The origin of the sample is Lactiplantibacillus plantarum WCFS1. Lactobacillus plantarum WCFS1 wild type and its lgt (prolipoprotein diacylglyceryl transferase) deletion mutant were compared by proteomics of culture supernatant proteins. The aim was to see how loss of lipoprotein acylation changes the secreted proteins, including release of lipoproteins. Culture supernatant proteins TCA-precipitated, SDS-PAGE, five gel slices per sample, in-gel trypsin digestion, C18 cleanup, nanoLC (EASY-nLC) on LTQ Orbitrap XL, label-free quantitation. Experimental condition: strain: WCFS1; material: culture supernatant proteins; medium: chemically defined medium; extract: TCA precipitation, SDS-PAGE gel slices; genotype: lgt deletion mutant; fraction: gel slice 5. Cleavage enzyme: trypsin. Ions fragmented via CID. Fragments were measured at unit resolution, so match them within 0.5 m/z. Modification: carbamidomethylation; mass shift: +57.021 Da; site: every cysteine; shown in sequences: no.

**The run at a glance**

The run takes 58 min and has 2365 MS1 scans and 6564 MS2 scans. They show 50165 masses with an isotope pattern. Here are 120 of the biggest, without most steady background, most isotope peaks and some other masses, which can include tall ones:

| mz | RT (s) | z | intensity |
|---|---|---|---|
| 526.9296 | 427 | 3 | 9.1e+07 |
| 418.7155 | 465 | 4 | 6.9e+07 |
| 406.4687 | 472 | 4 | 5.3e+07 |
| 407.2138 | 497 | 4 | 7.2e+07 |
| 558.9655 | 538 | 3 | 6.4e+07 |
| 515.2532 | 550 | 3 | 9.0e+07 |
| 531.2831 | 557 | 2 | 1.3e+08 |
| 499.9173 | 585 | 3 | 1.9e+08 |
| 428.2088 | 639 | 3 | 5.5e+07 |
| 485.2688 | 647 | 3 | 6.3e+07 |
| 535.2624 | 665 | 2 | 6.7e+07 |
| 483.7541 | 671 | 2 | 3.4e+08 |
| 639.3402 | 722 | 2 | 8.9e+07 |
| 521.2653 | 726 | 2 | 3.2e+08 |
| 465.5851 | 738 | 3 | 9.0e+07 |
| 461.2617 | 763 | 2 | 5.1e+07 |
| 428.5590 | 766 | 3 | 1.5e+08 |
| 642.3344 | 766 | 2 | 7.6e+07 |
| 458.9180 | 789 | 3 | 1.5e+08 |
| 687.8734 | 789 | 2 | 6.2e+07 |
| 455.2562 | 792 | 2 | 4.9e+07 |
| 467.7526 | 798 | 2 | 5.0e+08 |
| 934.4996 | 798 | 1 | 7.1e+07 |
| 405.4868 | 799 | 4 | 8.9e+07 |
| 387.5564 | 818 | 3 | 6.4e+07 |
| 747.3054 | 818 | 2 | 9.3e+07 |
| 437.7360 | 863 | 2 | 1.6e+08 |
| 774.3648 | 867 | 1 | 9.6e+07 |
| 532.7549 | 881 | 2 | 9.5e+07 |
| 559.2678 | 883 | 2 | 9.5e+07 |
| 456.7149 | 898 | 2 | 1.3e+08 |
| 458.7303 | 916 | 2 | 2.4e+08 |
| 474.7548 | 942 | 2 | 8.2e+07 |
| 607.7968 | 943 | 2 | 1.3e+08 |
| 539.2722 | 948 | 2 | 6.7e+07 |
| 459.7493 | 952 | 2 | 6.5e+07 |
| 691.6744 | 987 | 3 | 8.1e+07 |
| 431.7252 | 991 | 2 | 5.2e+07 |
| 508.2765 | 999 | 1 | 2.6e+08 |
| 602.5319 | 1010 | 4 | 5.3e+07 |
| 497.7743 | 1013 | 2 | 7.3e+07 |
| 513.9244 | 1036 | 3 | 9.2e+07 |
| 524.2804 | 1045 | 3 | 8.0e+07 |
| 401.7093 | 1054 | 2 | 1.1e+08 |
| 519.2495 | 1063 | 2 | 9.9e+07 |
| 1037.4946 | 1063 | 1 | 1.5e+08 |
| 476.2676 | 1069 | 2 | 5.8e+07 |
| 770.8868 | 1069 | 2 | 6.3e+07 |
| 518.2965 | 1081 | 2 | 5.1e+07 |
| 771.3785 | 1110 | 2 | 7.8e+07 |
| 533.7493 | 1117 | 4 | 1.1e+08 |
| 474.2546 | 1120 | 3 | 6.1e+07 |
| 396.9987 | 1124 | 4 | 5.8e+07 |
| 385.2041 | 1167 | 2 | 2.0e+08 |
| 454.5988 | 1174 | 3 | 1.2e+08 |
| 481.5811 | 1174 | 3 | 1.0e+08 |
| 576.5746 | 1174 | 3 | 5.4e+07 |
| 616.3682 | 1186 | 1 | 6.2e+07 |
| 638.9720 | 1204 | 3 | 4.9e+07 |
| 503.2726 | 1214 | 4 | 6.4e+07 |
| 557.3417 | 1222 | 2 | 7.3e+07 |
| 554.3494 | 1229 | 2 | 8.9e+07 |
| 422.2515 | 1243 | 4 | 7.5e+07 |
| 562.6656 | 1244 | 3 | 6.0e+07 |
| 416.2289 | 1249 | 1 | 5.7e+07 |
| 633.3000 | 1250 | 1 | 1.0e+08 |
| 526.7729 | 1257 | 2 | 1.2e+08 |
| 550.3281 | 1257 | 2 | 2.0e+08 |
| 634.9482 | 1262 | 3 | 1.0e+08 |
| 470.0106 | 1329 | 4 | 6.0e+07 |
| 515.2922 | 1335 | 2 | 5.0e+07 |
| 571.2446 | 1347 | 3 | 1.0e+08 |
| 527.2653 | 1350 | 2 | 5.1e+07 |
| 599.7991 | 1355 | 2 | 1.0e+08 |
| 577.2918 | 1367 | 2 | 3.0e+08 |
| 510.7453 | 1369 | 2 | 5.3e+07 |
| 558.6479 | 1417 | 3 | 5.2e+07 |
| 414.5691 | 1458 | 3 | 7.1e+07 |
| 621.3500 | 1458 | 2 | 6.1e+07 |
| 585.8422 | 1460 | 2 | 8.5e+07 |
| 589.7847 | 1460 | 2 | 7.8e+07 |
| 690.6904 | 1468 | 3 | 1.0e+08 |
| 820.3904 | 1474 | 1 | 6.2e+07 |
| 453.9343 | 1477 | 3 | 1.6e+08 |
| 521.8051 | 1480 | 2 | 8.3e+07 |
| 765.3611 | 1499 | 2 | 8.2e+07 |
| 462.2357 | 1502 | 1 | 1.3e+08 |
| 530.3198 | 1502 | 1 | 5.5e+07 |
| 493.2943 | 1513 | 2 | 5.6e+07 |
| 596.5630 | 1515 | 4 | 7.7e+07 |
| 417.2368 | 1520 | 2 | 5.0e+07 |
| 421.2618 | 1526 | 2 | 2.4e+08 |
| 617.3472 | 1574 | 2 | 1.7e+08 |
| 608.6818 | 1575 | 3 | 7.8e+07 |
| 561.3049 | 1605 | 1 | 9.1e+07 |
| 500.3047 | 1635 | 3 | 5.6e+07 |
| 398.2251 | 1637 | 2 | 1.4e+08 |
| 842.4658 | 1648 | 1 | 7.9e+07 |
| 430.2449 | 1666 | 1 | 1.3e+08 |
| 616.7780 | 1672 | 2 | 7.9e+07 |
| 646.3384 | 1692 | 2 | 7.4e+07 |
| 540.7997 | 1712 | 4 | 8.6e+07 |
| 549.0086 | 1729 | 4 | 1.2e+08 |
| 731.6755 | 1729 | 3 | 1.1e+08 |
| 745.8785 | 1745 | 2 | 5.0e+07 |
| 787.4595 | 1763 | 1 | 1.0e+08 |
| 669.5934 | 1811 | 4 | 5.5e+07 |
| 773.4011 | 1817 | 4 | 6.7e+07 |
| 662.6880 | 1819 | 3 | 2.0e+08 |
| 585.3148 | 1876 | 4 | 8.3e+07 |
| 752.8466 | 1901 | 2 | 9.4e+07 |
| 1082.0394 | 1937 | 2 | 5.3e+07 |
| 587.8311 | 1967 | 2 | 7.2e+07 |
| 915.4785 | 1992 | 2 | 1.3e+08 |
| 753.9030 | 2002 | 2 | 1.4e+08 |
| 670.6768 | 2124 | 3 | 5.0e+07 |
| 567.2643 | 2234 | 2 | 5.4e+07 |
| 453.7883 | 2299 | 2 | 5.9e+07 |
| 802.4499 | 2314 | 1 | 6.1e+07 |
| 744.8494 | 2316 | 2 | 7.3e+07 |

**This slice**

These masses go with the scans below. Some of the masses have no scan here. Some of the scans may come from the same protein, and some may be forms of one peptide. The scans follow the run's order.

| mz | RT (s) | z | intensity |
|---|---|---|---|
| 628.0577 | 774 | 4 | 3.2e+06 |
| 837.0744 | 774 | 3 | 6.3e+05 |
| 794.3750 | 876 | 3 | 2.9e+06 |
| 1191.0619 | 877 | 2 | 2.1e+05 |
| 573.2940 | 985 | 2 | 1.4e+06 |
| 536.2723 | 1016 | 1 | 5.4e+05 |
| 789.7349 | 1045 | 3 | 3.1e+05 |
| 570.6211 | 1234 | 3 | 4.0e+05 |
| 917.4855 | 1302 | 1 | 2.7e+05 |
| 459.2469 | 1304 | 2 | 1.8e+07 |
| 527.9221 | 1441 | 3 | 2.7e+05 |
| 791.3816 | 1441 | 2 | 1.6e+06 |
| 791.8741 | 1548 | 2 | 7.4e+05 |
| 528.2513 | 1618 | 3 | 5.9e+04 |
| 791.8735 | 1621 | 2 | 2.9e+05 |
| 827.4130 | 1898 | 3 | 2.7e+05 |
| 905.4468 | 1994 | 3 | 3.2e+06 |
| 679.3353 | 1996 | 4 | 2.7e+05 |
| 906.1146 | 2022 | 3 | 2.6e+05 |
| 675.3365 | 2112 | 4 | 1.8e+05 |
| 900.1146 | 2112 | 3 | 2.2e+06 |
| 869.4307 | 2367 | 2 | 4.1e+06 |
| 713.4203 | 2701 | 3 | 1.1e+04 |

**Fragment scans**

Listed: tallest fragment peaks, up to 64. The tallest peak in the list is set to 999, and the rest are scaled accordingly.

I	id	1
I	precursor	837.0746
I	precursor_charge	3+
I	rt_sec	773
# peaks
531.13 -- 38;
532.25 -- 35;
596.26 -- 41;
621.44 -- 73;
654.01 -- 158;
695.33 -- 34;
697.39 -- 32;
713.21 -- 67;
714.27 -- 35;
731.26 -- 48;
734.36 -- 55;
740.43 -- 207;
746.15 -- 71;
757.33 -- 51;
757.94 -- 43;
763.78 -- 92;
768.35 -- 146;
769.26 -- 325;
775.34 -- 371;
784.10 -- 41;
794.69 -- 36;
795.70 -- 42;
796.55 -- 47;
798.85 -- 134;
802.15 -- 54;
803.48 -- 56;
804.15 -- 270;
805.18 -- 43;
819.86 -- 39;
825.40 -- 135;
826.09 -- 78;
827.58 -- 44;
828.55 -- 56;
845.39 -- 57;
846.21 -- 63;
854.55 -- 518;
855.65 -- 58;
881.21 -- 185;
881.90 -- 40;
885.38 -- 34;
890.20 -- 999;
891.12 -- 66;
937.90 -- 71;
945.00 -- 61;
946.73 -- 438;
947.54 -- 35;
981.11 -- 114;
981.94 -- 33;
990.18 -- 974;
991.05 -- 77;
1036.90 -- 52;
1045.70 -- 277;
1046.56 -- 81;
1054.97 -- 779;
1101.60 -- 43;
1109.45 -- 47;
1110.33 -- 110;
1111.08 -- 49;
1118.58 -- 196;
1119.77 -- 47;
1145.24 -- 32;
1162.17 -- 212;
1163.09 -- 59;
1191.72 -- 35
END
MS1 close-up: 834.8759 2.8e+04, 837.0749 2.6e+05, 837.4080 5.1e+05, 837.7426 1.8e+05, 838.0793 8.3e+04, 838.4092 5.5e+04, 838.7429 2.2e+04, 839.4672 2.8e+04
Assignments: 621.44 = y(6); 1191.72 = y(11); 654.01 = y(12)^2; 768.35 = y(14)^2; 804.15 = y(15)^2; 854.55 = y(16)^2; 890.20 = y(17)^2; 946.73 = y(18)^2; 990.18 = y(19)^2; 1054.97 = y(20)^2; 1162.17 = y(22)^2; 775.34 = y(22)^3; 798.85 = y(23)^3; 531.13 = b(5); 731.26 = b(7); 945.00 = b(18)^2; 881.21 = y(17)-H2O^2; 981.11 = y(19)-H2O^2; 885.38 = b(9)-H2O
Interpretation: DASQESLATANDDKTQNVTTSGKK
Assignment confidence: secure

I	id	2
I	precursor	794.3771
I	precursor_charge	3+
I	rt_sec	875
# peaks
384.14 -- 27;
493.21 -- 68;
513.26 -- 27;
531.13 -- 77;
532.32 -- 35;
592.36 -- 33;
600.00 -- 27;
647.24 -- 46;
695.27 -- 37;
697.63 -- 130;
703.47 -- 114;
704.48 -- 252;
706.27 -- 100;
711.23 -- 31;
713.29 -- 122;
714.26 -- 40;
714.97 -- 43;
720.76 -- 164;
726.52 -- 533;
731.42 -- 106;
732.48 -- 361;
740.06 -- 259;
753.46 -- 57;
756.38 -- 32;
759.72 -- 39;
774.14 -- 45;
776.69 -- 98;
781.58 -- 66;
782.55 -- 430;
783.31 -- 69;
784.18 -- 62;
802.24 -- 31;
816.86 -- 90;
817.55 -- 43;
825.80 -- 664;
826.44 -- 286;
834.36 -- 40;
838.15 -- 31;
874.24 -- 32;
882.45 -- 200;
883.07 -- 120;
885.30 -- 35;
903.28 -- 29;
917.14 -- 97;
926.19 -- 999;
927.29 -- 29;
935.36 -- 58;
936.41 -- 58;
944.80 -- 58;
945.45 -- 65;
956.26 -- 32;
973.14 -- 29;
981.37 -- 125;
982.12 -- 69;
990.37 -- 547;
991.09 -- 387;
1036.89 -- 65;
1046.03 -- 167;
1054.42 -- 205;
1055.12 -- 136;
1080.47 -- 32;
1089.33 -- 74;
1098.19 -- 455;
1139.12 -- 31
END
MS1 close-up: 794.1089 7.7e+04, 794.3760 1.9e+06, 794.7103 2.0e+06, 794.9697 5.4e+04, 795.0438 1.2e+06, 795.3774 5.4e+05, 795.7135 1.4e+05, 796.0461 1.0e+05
Against scan 1, the neutral mass is about 128.09 Da lighter. Shared peaks include that scan's b(5). Moved by the same mass, divided by the ion's charge: that scan's y(6) to 493.21 (y(5) here), y(14)^2 to 704.48 (y(13)^2 here), y(15)^2 to 740.06 (y(14)^2 here), y(17)^2 to 825.80 (y(16)^2 here), y(18)^2 to 882.45 (y(17)^2 here).
Assignments: 493.21 = y(5); 592.36 = y(6); 706.27 = y(7); 834.36 = y(8); 935.36 = y(9); 704.48 = y(13)^2; 740.06 = y(14)^2; 825.80 = y(16)^2; 882.45 = y(17)^2; 926.19 = y(18)^2; 990.37 = y(19)^2; 1054.42 = y(20)^2; 1098.19 = y(21)^2; 732.48 = y(21)^3; 531.13 = b(5); 802.24 = b(8); 903.28 = b(9); 816.86 = y(16)-H2O^2; 917.14 = y(18)-H2O^2; 384.14 = b(4)-H2O; 513.26 = b(5)-H2O; 713.29 = b(7)-H2O; 703.47 = y(20)^3 or a(7)
Interpretation: DASQESLATANDDKTQNVTTSGK
Assignment confidence: secure

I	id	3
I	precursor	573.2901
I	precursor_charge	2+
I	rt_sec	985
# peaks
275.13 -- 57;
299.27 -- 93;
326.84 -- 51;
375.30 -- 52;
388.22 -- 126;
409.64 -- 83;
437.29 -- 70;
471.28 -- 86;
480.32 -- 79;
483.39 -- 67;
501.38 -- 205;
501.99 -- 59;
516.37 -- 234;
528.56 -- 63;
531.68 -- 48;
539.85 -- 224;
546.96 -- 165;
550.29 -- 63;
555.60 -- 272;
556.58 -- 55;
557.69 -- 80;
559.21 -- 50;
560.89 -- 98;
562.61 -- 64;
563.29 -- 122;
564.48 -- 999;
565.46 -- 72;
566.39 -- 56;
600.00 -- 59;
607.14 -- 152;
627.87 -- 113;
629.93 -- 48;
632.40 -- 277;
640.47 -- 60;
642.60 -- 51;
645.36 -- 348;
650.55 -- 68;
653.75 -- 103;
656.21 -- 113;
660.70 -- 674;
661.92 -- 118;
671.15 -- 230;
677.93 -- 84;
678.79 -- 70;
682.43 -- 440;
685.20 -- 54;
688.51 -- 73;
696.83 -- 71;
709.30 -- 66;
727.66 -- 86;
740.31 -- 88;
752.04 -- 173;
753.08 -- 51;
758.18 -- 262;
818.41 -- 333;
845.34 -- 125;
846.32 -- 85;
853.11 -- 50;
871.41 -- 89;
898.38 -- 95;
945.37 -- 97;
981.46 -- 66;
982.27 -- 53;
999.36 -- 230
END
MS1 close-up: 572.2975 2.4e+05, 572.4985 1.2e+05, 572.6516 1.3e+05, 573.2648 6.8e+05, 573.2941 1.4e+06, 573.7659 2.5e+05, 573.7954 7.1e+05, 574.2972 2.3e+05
Assignments: 275.13 = y(2); 516.37 = y(4); 645.36 = y(5); 845.34 = y(7); 480.32 = y(8)^2; 501.38 = b(5); 871.41 = b(8); 999.36 = b(9); 981.46 = b(9)-H2O; 388.22 = y(3) or b(4); 740.31 = b(7)-H2O or y(6)-H2O; 758.18 = b(7) or y(6); 564.48 = parent-H2O^2; 846.32 = y(7) 13C; 982.27 = b(9)-H2O 13C
Interpretation: ADNSLEQIQK
Assignment confidence: secure

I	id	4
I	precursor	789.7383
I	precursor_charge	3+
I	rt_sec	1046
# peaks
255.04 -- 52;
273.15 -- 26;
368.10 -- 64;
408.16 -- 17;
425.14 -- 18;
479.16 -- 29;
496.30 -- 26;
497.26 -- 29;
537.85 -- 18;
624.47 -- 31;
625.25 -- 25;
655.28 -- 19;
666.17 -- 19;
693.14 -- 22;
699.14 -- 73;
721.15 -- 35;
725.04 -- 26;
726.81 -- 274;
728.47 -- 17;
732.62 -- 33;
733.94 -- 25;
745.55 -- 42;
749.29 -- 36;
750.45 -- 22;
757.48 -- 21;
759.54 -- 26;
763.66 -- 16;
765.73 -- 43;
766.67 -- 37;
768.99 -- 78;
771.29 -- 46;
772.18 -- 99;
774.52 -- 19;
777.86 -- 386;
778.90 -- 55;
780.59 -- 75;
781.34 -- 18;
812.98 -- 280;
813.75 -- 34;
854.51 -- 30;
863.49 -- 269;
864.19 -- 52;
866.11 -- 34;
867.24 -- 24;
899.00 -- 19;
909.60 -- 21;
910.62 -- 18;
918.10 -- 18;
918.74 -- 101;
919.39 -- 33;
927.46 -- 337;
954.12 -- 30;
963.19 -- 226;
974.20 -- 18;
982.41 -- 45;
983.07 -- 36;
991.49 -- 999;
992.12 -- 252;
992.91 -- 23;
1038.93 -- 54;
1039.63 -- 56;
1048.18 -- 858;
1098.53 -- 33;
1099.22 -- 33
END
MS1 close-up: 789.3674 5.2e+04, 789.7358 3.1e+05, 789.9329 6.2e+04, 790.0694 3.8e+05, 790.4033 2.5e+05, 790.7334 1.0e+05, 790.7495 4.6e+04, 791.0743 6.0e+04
Assignments: 733.94 = y(13)^2; 812.98 = y(15)^2; 863.49 = y(16)^2; 927.46 = y(17)^2; 963.19 = y(18)^2; 991.49 = y(19)^2; 1048.18 = y(20)^2; 1098.53 = y(21)^2; 273.15 = b(3); 918.74 = y(17)-H2O^2; 726.81 = y(21)-H2O^3; 255.04 = b(3)-H2O; 368.10 = b(4)-H2O; 496.30 = b(6)-H2O; 497.26 = b(6)-NH3
Interpretation: NGTLGAQTGTTQYNAVKNQTTAK
Assignment confidence: secure

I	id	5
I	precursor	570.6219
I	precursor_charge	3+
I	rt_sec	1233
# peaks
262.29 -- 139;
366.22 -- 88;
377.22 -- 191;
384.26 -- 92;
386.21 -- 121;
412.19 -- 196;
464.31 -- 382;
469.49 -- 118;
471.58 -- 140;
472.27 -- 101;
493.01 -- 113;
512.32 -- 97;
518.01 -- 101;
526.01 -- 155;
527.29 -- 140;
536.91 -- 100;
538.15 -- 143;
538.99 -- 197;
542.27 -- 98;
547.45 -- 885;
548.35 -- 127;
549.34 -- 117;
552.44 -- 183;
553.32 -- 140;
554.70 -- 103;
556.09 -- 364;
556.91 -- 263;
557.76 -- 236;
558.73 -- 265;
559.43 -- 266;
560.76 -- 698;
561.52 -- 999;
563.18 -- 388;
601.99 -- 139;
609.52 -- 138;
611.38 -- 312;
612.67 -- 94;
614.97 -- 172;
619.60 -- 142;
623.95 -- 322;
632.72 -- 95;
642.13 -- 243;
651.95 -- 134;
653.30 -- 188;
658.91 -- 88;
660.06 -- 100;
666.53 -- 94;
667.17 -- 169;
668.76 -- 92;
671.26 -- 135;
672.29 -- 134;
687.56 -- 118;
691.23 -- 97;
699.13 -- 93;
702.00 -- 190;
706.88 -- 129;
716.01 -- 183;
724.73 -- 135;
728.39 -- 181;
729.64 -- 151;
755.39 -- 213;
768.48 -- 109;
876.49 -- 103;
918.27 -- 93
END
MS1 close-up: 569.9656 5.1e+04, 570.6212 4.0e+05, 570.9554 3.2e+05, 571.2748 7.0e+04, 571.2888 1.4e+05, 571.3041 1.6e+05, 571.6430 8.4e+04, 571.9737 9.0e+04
Assignments: 262.29 = y(2); 377.22 = y(3); 464.31 = y(4); 563.18 = y(5); 691.23 = y(6); 755.39 = b(7); 623.95 = b(11)^2; 768.48 = b(14)^2
Interpretation: KNGNDIIYTQVSDSR
Assignment confidence: probable

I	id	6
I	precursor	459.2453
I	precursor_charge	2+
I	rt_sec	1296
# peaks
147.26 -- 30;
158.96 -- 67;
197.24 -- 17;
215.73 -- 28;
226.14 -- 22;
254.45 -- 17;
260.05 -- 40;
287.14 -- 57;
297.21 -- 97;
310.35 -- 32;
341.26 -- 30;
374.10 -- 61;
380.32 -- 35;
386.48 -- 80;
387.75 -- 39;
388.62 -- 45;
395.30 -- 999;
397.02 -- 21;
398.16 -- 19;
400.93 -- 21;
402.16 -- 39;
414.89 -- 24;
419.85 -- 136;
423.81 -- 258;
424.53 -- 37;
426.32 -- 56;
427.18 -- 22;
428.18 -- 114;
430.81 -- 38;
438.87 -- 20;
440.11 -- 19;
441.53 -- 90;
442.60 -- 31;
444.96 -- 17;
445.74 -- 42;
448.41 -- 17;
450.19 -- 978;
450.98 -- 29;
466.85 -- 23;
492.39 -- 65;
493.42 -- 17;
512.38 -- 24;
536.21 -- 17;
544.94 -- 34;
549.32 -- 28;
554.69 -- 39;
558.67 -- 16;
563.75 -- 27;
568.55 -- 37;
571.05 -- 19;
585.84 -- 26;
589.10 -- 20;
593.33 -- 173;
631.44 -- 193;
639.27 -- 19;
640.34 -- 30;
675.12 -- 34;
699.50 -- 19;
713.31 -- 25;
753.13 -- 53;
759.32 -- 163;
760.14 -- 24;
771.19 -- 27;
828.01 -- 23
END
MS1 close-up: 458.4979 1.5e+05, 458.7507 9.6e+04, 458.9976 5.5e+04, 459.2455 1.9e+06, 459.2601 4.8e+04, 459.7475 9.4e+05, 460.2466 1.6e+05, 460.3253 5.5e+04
Assignments: 147.26 = y(1); 260.05 = y(2); 631.44 = y(5); 759.32 = y(7); 287.14 = b(4); 640.34 = b(7)-H2O; 450.19 = parent-H2O^2; 760.14 = y(7) 13C
Interpretation: GTGAGWQLK
Assignment confidence: secure

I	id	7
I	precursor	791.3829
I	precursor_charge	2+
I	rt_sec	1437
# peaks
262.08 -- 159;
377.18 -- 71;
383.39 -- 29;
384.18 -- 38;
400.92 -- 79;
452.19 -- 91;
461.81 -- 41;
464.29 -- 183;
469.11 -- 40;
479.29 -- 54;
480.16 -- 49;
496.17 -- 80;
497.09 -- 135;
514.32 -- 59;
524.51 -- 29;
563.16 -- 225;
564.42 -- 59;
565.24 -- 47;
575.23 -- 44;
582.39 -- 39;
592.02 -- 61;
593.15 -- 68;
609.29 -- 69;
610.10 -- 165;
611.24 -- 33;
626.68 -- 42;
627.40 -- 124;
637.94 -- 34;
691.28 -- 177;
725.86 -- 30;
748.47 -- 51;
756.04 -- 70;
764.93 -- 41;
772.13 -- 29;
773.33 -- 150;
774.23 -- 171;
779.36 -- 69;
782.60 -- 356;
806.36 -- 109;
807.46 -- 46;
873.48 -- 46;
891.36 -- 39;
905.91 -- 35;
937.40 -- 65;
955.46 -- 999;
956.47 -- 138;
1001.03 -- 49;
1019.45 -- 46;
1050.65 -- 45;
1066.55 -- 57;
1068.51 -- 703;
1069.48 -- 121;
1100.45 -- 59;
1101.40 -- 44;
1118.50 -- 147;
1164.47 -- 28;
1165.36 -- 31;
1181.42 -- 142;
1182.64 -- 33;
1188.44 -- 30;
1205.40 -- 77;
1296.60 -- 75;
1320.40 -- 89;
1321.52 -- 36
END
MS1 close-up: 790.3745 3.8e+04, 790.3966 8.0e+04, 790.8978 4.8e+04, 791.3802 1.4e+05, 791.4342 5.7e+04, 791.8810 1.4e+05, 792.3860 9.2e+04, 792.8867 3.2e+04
Compared with scan 5, the neutral mass is about 128.09 Da lighter. Recurring here: that scan's y(2), y(3), y(4), y(5) and y(6). Shifted by that mass: scan 5's b(7) to 627.40 (b(6) here).
Assignments: 262.08 = y(2); 377.18 = y(3); 464.29 = y(4); 563.16 = y(5); 691.28 = y(6); 955.46 = y(8); 1068.51 = y(9); 1181.42 = y(10); 1296.60 = y(11); 400.92 = b(4); 514.32 = b(5); 627.40 = b(6); 891.36 = b(8); 1019.45 = b(9); 1118.50 = b(10); 1205.40 = b(11); 1320.40 = b(12); 774.23 = y(7)-H2O; 937.40 = y(8)-H2O; 1164.47 = y(10)-NH3; 384.18 = b(4)-NH3; 496.17 = b(5)-H2O; 497.09 = b(5)-NH3; 609.29 = b(6)-H2O; 610.10 = b(6)-NH3; 773.33 = b(7)-NH3; 873.48 = b(8)-H2O; 1100.45 = b(10)-H2O; 1188.44 = b(11)-NH3; 782.60 = parent-H2O^2; 611.24 = b(6)-NH3 13C; 956.47 = y(8) 13C; 1069.48 = y(9) 13C; 1321.52 = b(12) 13C
Interpretation: NGNDIIYTQVSDSR
Assignment confidence: secure

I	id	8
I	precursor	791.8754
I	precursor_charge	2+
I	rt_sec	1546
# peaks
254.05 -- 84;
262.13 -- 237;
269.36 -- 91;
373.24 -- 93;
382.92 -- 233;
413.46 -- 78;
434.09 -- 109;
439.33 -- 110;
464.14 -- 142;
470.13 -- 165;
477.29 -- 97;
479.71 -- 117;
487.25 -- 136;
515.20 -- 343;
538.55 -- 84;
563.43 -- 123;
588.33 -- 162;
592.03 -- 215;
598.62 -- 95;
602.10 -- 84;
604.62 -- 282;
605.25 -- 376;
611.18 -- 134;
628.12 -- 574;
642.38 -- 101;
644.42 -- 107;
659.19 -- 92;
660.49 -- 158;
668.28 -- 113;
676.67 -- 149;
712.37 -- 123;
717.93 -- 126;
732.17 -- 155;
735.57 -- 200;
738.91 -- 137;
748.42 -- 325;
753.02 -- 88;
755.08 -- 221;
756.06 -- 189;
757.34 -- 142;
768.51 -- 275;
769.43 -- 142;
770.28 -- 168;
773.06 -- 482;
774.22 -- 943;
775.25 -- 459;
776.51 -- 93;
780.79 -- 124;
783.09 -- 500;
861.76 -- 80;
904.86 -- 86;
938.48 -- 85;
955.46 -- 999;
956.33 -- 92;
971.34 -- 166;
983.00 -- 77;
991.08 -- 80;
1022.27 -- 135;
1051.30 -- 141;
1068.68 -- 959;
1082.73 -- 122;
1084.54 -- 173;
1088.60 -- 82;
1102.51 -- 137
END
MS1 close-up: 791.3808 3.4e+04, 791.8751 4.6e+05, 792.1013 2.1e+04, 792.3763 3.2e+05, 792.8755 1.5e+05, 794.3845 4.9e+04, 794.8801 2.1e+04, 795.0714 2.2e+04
Assignments: 262.13 = y(2); 464.14 = y(4); 955.46 = y(8); 1068.68 = y(9); 515.20 = b(5); 628.12 = b(6); 611.18 = b(6)-NH3; 1102.51 = b(10)-NH3; 487.25 = a(5); 783.09 = parent-H2O^2; 956.33 = y(8) 13C
Interpretation: N[Deamidated]GNDIIYTQVSDSR
Assignment confidence: outside chance
Alternatives: NGN[Deamidated]DIIYTQVSDSR - outside chance
Too few site-determining ions to place the modification firmly.

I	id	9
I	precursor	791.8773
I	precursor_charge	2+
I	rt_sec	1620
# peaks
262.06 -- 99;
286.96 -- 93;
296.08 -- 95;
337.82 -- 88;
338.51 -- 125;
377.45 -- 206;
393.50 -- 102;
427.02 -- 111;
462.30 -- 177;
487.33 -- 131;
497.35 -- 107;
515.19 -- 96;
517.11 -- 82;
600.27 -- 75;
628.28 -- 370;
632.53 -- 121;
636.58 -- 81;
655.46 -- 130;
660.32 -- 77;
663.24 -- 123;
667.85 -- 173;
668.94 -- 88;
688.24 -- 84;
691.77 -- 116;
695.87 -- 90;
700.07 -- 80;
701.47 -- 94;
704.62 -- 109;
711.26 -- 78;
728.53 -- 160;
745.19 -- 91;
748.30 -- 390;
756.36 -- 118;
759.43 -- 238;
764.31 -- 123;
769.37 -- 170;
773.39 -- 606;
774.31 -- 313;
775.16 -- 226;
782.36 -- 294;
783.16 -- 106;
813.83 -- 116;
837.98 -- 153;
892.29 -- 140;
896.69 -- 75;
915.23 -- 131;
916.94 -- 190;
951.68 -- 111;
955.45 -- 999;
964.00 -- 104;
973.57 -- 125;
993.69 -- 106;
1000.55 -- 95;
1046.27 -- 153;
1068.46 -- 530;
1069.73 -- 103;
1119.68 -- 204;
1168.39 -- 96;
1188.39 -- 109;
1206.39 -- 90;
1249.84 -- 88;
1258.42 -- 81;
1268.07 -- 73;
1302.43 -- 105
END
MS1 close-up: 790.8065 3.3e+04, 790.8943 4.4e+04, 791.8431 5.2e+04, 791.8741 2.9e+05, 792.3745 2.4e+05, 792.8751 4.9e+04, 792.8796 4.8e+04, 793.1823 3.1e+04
Against scan 7, the neutral mass is about 0.99 Da heavier. Recurring here: scan 7's y(2), y(8) and y(9).
Assignments: 262.06 = y(2); 955.45 = y(8); 1068.46 = y(9); 286.96 = b(3); 515.19 = b(5); 628.28 = b(6); 892.29 = b(8); 1119.68 = b(10); 1206.39 = b(11); 773.39 = b(7)-H2O; 487.33 = a(5); 600.27 = a(6); 774.31 = b(7)-H2O 13C
Interpretation: N[Deamidated]GNDIIYTQVSDSR
Assignment confidence: probable
Alternatives: NGN[Deamidated]DIIYTQVSDSR - outside chance
Too few site-determining ions to place the modification firmly.

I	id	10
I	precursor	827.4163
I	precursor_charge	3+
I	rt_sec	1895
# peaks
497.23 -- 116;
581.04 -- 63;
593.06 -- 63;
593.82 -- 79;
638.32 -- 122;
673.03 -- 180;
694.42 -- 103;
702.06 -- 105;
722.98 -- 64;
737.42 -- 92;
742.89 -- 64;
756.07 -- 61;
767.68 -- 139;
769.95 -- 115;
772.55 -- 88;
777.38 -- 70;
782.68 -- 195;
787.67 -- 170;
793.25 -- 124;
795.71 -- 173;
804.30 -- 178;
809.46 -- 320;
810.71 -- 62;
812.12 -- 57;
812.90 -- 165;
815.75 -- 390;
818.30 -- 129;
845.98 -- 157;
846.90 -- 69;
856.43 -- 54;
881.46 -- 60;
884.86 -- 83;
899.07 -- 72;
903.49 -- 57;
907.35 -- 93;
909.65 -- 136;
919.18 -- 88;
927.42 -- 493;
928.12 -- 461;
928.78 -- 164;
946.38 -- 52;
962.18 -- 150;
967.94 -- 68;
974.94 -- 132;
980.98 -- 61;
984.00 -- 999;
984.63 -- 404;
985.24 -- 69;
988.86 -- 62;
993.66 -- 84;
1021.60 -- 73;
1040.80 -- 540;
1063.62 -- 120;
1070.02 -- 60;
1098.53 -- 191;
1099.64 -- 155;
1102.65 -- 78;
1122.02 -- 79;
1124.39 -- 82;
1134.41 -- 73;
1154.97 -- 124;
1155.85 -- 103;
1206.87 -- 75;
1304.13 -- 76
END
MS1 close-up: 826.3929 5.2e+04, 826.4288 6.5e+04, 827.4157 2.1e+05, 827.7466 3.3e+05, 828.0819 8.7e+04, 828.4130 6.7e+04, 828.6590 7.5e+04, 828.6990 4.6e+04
Assignments: 581.04 = y(11)^2; 638.32 = y(12)^2; 795.71 = y(15)^2; 845.98 = y(16)^2; 927.42 = y(17)^2; 984.00 = y(18)^2; 1040.80 = y(19)^2; 694.42 = y(19)^3; 1098.53 = y(20)^2; 1154.97 = y(21)^2; 782.68 = b(14)^2; 673.03 = y(13)-H2O^2; 497.23 = b(5)-NH3
Interpretation: NGNDIIYTQVSDSRGTGAGWQLK
Assignment confidence: secure

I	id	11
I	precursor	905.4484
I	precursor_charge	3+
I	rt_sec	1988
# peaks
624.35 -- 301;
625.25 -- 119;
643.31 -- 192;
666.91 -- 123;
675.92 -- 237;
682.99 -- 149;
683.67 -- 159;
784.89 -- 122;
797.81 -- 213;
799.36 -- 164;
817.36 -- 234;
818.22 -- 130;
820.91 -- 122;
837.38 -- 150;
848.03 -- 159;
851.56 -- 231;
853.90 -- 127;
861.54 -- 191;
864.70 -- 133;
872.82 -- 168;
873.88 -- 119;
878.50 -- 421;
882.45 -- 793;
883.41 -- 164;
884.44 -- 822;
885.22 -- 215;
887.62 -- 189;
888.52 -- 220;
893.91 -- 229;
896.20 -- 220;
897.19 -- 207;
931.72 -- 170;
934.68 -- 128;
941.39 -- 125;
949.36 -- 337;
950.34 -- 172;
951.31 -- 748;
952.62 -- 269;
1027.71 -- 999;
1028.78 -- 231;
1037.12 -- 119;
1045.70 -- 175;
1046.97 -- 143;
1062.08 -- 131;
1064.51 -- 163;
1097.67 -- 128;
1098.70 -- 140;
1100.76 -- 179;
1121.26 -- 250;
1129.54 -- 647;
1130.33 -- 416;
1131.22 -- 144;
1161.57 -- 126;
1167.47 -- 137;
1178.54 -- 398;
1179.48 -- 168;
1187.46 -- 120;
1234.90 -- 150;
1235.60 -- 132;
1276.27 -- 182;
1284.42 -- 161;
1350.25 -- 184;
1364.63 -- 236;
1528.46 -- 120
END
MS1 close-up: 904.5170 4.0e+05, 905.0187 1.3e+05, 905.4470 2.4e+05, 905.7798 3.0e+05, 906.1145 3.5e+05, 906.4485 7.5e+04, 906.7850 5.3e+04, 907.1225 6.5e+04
Assignments: 624.35 = y(5); 837.38 = y(7); 951.31 = y(8); 1064.51 = y(9); 1178.54 = y(10); 1364.63 = y(11); 682.99 = y(11)^2; 949.36 = y(15)^2; 1027.71 = y(17)^2; 1129.54 = y(19)^2; 1187.46 = b(12); 675.92 = b(13)^2; 882.45 = b(16)^2; 1234.90 = b(22)^2; 1284.42 = b(23)^2; 1161.57 = y(10)-NH3; 625.25 = y(5) 13C; 1179.48 = y(10) 13C
Interpretation: VGDGQGM[Oxidation]GVNQQYWNINNVQLHVK
Assignment confidence: secure

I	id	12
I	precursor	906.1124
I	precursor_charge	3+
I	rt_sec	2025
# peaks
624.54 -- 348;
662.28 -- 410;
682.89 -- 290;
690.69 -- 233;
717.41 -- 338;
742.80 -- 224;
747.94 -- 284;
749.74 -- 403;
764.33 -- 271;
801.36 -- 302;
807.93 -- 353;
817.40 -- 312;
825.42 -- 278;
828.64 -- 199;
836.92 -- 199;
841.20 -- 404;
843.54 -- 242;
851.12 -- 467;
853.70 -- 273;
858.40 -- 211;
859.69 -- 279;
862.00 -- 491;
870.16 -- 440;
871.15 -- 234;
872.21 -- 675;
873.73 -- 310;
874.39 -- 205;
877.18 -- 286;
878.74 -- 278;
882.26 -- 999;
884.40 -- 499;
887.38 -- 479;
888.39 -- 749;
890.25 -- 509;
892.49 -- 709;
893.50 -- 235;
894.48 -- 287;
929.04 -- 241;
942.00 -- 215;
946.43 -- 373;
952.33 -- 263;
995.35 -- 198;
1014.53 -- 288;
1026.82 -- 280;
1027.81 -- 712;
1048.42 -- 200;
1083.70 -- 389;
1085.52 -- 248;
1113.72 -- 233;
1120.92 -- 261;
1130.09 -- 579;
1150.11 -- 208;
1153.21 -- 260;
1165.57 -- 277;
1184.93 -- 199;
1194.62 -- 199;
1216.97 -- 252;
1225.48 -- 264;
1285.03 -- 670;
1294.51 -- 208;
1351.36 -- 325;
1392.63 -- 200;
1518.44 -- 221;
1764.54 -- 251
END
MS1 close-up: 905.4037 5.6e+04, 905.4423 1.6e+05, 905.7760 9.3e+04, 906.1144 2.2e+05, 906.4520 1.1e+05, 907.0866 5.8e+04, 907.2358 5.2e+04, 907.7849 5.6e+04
Assignments: 624.54 = y(5); 682.89 = y(11)^2; 764.33 = y(12)^2; 828.64 = y(13)^2; 892.49 = y(14)^2; 1130.09 = y(19)^2; 817.40 = b(9); 1285.03 = b(23)^2
Interpretation: VGDGQGM[Oxidation]GVN[Deamidated]QQYWNINNVQLHVK via the M+1 peak
Assignment confidence: probable

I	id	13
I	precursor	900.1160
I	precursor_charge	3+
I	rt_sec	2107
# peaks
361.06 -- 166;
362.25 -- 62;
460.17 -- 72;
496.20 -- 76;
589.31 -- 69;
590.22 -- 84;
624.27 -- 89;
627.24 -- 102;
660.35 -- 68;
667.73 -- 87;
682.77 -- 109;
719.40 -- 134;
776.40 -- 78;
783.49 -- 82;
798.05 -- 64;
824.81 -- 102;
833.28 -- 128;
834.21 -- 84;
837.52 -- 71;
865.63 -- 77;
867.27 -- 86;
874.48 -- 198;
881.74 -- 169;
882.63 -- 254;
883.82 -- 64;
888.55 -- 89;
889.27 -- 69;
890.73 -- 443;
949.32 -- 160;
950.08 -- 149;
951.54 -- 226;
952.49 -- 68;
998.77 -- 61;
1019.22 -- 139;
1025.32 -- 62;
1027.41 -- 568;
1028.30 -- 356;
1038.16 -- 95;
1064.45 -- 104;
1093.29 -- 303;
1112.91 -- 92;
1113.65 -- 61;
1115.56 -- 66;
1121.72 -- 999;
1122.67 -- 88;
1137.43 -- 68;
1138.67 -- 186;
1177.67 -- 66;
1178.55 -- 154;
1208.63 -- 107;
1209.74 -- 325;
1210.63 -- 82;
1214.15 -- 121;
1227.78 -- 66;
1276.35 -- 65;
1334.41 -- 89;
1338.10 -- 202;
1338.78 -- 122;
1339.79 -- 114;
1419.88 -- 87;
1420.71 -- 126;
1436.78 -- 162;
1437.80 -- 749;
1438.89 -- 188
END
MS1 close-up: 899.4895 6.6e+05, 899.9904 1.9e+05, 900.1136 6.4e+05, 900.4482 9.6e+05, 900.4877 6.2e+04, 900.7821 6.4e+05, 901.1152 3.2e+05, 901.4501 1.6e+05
Relative to scan 11, this peptide measures about 16.00 Da lighter. The peaks in common include that scan's y(5), y(7), y(8), y(9), y(10), y(15)^2 and y(17)^2. Moved by the same mass, divided by the ion's charge: scan 11's b(13)^2 to 667.73, b(16)^2 to 874.48, y(19)^2 to 1121.72.
Assignments: 624.27 = y(5); 837.52 = y(7); 951.54 = y(8); 1064.45 = y(9); 1178.55 = y(10); 949.32 = y(15)^2; 1027.41 = y(17)^2; 1093.29 = y(18)^2; 1121.72 = y(19)^2; 1214.15 = y(21)^2; 867.27 = y(23)^3; 1334.41 = b(13); 667.73 = b(13)^2; 874.48 = b(16)^2; 1038.16 = b(19)^2; 627.24 = b(7)-H2O; 783.49 = b(9)-H2O; 1025.32 = b(11)-H2O; 865.63 = b(16)-H2O^2; 952.49 = y(8) 13C
Interpretation: VGDGQGMGVNQQYWNINNVQLHVK
Assignment confidence: secure

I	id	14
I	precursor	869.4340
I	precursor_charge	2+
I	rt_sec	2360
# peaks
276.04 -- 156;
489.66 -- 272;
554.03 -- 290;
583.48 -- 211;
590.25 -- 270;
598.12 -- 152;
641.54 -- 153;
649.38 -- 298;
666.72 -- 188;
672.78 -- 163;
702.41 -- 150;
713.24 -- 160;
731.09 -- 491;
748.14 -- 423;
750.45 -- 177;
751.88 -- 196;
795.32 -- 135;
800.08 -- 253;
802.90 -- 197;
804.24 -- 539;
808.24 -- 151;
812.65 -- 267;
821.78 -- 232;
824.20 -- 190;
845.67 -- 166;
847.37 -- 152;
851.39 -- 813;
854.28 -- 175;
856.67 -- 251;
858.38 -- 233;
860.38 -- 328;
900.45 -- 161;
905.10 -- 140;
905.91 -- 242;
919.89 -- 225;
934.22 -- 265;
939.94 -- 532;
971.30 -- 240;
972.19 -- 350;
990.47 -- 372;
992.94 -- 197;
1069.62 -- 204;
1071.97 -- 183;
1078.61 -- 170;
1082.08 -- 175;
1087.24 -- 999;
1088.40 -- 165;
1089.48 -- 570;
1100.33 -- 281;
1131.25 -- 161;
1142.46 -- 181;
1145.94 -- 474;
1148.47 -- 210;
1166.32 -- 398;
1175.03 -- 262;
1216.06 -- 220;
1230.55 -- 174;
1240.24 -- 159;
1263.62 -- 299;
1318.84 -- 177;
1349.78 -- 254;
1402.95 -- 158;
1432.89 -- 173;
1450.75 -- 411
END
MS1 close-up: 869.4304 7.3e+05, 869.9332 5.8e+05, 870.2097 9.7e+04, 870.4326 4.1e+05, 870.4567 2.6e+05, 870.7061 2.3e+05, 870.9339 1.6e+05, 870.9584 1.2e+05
Assignments: 590.25 = y(6); 804.24 = y(8); 990.47 = y(9); 1089.48 = y(10); 649.38 = b(6); 748.14 = b(7); 934.22 = b(8); 1148.47 = b(10); 1349.78 = b(12); 1450.75 = b(13); 860.38 = parent-H2O^2
Interpretation: NYSGNIVWTLNSTPTA
Assignment confidence: probable

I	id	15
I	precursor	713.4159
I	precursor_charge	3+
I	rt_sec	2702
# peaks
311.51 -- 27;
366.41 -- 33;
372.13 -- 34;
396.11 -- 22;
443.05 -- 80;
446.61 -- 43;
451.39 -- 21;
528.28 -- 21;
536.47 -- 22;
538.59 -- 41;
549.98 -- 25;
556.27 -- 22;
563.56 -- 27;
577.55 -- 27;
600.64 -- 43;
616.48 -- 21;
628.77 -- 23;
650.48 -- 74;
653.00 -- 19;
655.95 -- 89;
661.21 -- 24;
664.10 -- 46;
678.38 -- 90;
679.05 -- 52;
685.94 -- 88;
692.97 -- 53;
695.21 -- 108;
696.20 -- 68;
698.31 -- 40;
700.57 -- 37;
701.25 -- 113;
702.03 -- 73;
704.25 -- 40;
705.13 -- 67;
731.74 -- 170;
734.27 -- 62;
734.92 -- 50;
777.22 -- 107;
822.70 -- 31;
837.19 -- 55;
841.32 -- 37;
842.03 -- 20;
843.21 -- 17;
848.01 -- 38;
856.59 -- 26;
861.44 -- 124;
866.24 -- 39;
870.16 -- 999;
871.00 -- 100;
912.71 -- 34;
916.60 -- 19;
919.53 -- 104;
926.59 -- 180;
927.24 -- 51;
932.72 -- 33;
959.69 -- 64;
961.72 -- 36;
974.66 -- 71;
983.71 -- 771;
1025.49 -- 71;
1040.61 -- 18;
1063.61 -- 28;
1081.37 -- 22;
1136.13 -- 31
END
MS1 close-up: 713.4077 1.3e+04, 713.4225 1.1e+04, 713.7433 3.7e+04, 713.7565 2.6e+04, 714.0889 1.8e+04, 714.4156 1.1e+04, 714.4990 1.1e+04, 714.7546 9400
Assignments: 556.27 = y(6); 856.59 = y(9); 678.38 = y(14)^2; 870.16 = y(18)^2; 983.71 = y(20)^2; 861.44 = y(18)-H2O^2 or y(18)-NH3^2; 926.59 = y(19)^2 or a(10)
Interpretation: TANIGDVIVATVKQATPGGVVK
Assignment confidence: probable

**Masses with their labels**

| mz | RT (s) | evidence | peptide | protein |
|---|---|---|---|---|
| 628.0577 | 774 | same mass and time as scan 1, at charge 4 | DASQESLATANDDKTQNVTTSGKK | Cell surface protein, CscB family (F9UU93) |
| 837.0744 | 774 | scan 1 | DASQESLATANDDKTQNVTTSGKK | Cell surface protein, CscB family (F9UU93) |
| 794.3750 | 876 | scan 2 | DASQESLATANDDKTQNVTTSGK | Cell surface protein, CscB family (F9UU93) |
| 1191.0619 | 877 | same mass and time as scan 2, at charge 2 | DASQESLATANDDKTQNVTTSGK | Cell surface protein, CscB family (F9UU93) |
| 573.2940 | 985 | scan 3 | ADNSLEQIQK | glnPH2 |
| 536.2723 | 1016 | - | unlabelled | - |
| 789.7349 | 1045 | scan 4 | NGTLGAQTGTTQYNAVKNQTTAK | glnPH2 |
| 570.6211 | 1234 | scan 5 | KNGNDIIYTQVSDSR | Cell surface protein, CscB family (F9UU93) |
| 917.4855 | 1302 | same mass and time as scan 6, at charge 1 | GTGAGWQLK | Cell surface protein, CscB family (F9UU93) |
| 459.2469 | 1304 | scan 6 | GTGAGWQLK | Cell surface protein, CscB family (F9UU93) |
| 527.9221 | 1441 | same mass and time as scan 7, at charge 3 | NGNDIIYTQVSDSR | Cell surface protein, CscB family (F9UU93) |
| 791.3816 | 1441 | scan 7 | NGNDIIYTQVSDSR | Cell surface protein, CscB family (F9UU93) |
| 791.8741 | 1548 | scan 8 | N[Deamidated]GNDIIYTQVSDSR (only a guess) | Cell surface protein, CscB family (F9UU93), if the peptide is right |
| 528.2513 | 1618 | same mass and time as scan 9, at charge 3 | N[Deamidated]GNDIIYTQVSDSR (site uncertain) | Cell surface protein, CscB family (F9UU93) |
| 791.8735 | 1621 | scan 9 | N[Deamidated]GNDIIYTQVSDSR (site uncertain) | Cell surface protein, CscB family (F9UU93) |
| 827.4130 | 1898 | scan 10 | NGNDIIYTQVSDSRGTGAGWQLK | Cell surface protein, CscB family (F9UU93) |
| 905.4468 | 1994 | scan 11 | VGDGQGM[Oxidation]GVNQQYWNINNVQLHVK | Cell surface protein, CscB family (F9UU93) |
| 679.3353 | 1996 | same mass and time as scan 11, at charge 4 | VGDGQGM[Oxidation]GVNQQYWNINNVQLHVK | Cell surface protein, CscB family (F9UU93) |
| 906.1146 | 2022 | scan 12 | VGDGQGM[Oxidation]GVN[Deamidated]QQYWNINNVQLHVK via the M+1 peak | Cell surface protein, CscB family (F9UU93) |
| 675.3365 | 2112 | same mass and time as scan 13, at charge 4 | VGDGQGMGVNQQYWNINNVQLHVK | Cell surface protein, CscB family (F9UU93) |
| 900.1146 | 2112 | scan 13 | VGDGQGMGVNQQYWNINNVQLHVK | Cell surface protein, CscB family (F9UU93) |
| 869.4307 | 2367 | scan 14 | NYSGNIVWTLNSTPTA | Cell surface protein, CscB family (F9UU93) |
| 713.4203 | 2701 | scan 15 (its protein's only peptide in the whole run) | TANIGDVIVATVKQATPGGVVK | rplN (rests on one peptide) |

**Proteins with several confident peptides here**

- Scans 1, 2, 5, 6, 7, 9, 10, 11, 12, 13 and 14: 8 peptides of Cell surface protein, CscB family (lp_3414, F9UU93). These scans cover residues 103-149, 223-246 and 254-269 of its 269 residues. Scan 8 may belong here too.
- Scans 3 and 4: 2 peptides of Glutamine ABC transporter, substrate binding and permease protein (glnPH2, F9UQ58). These scans cover residues 31-40 and 153-175 of its 491 residues.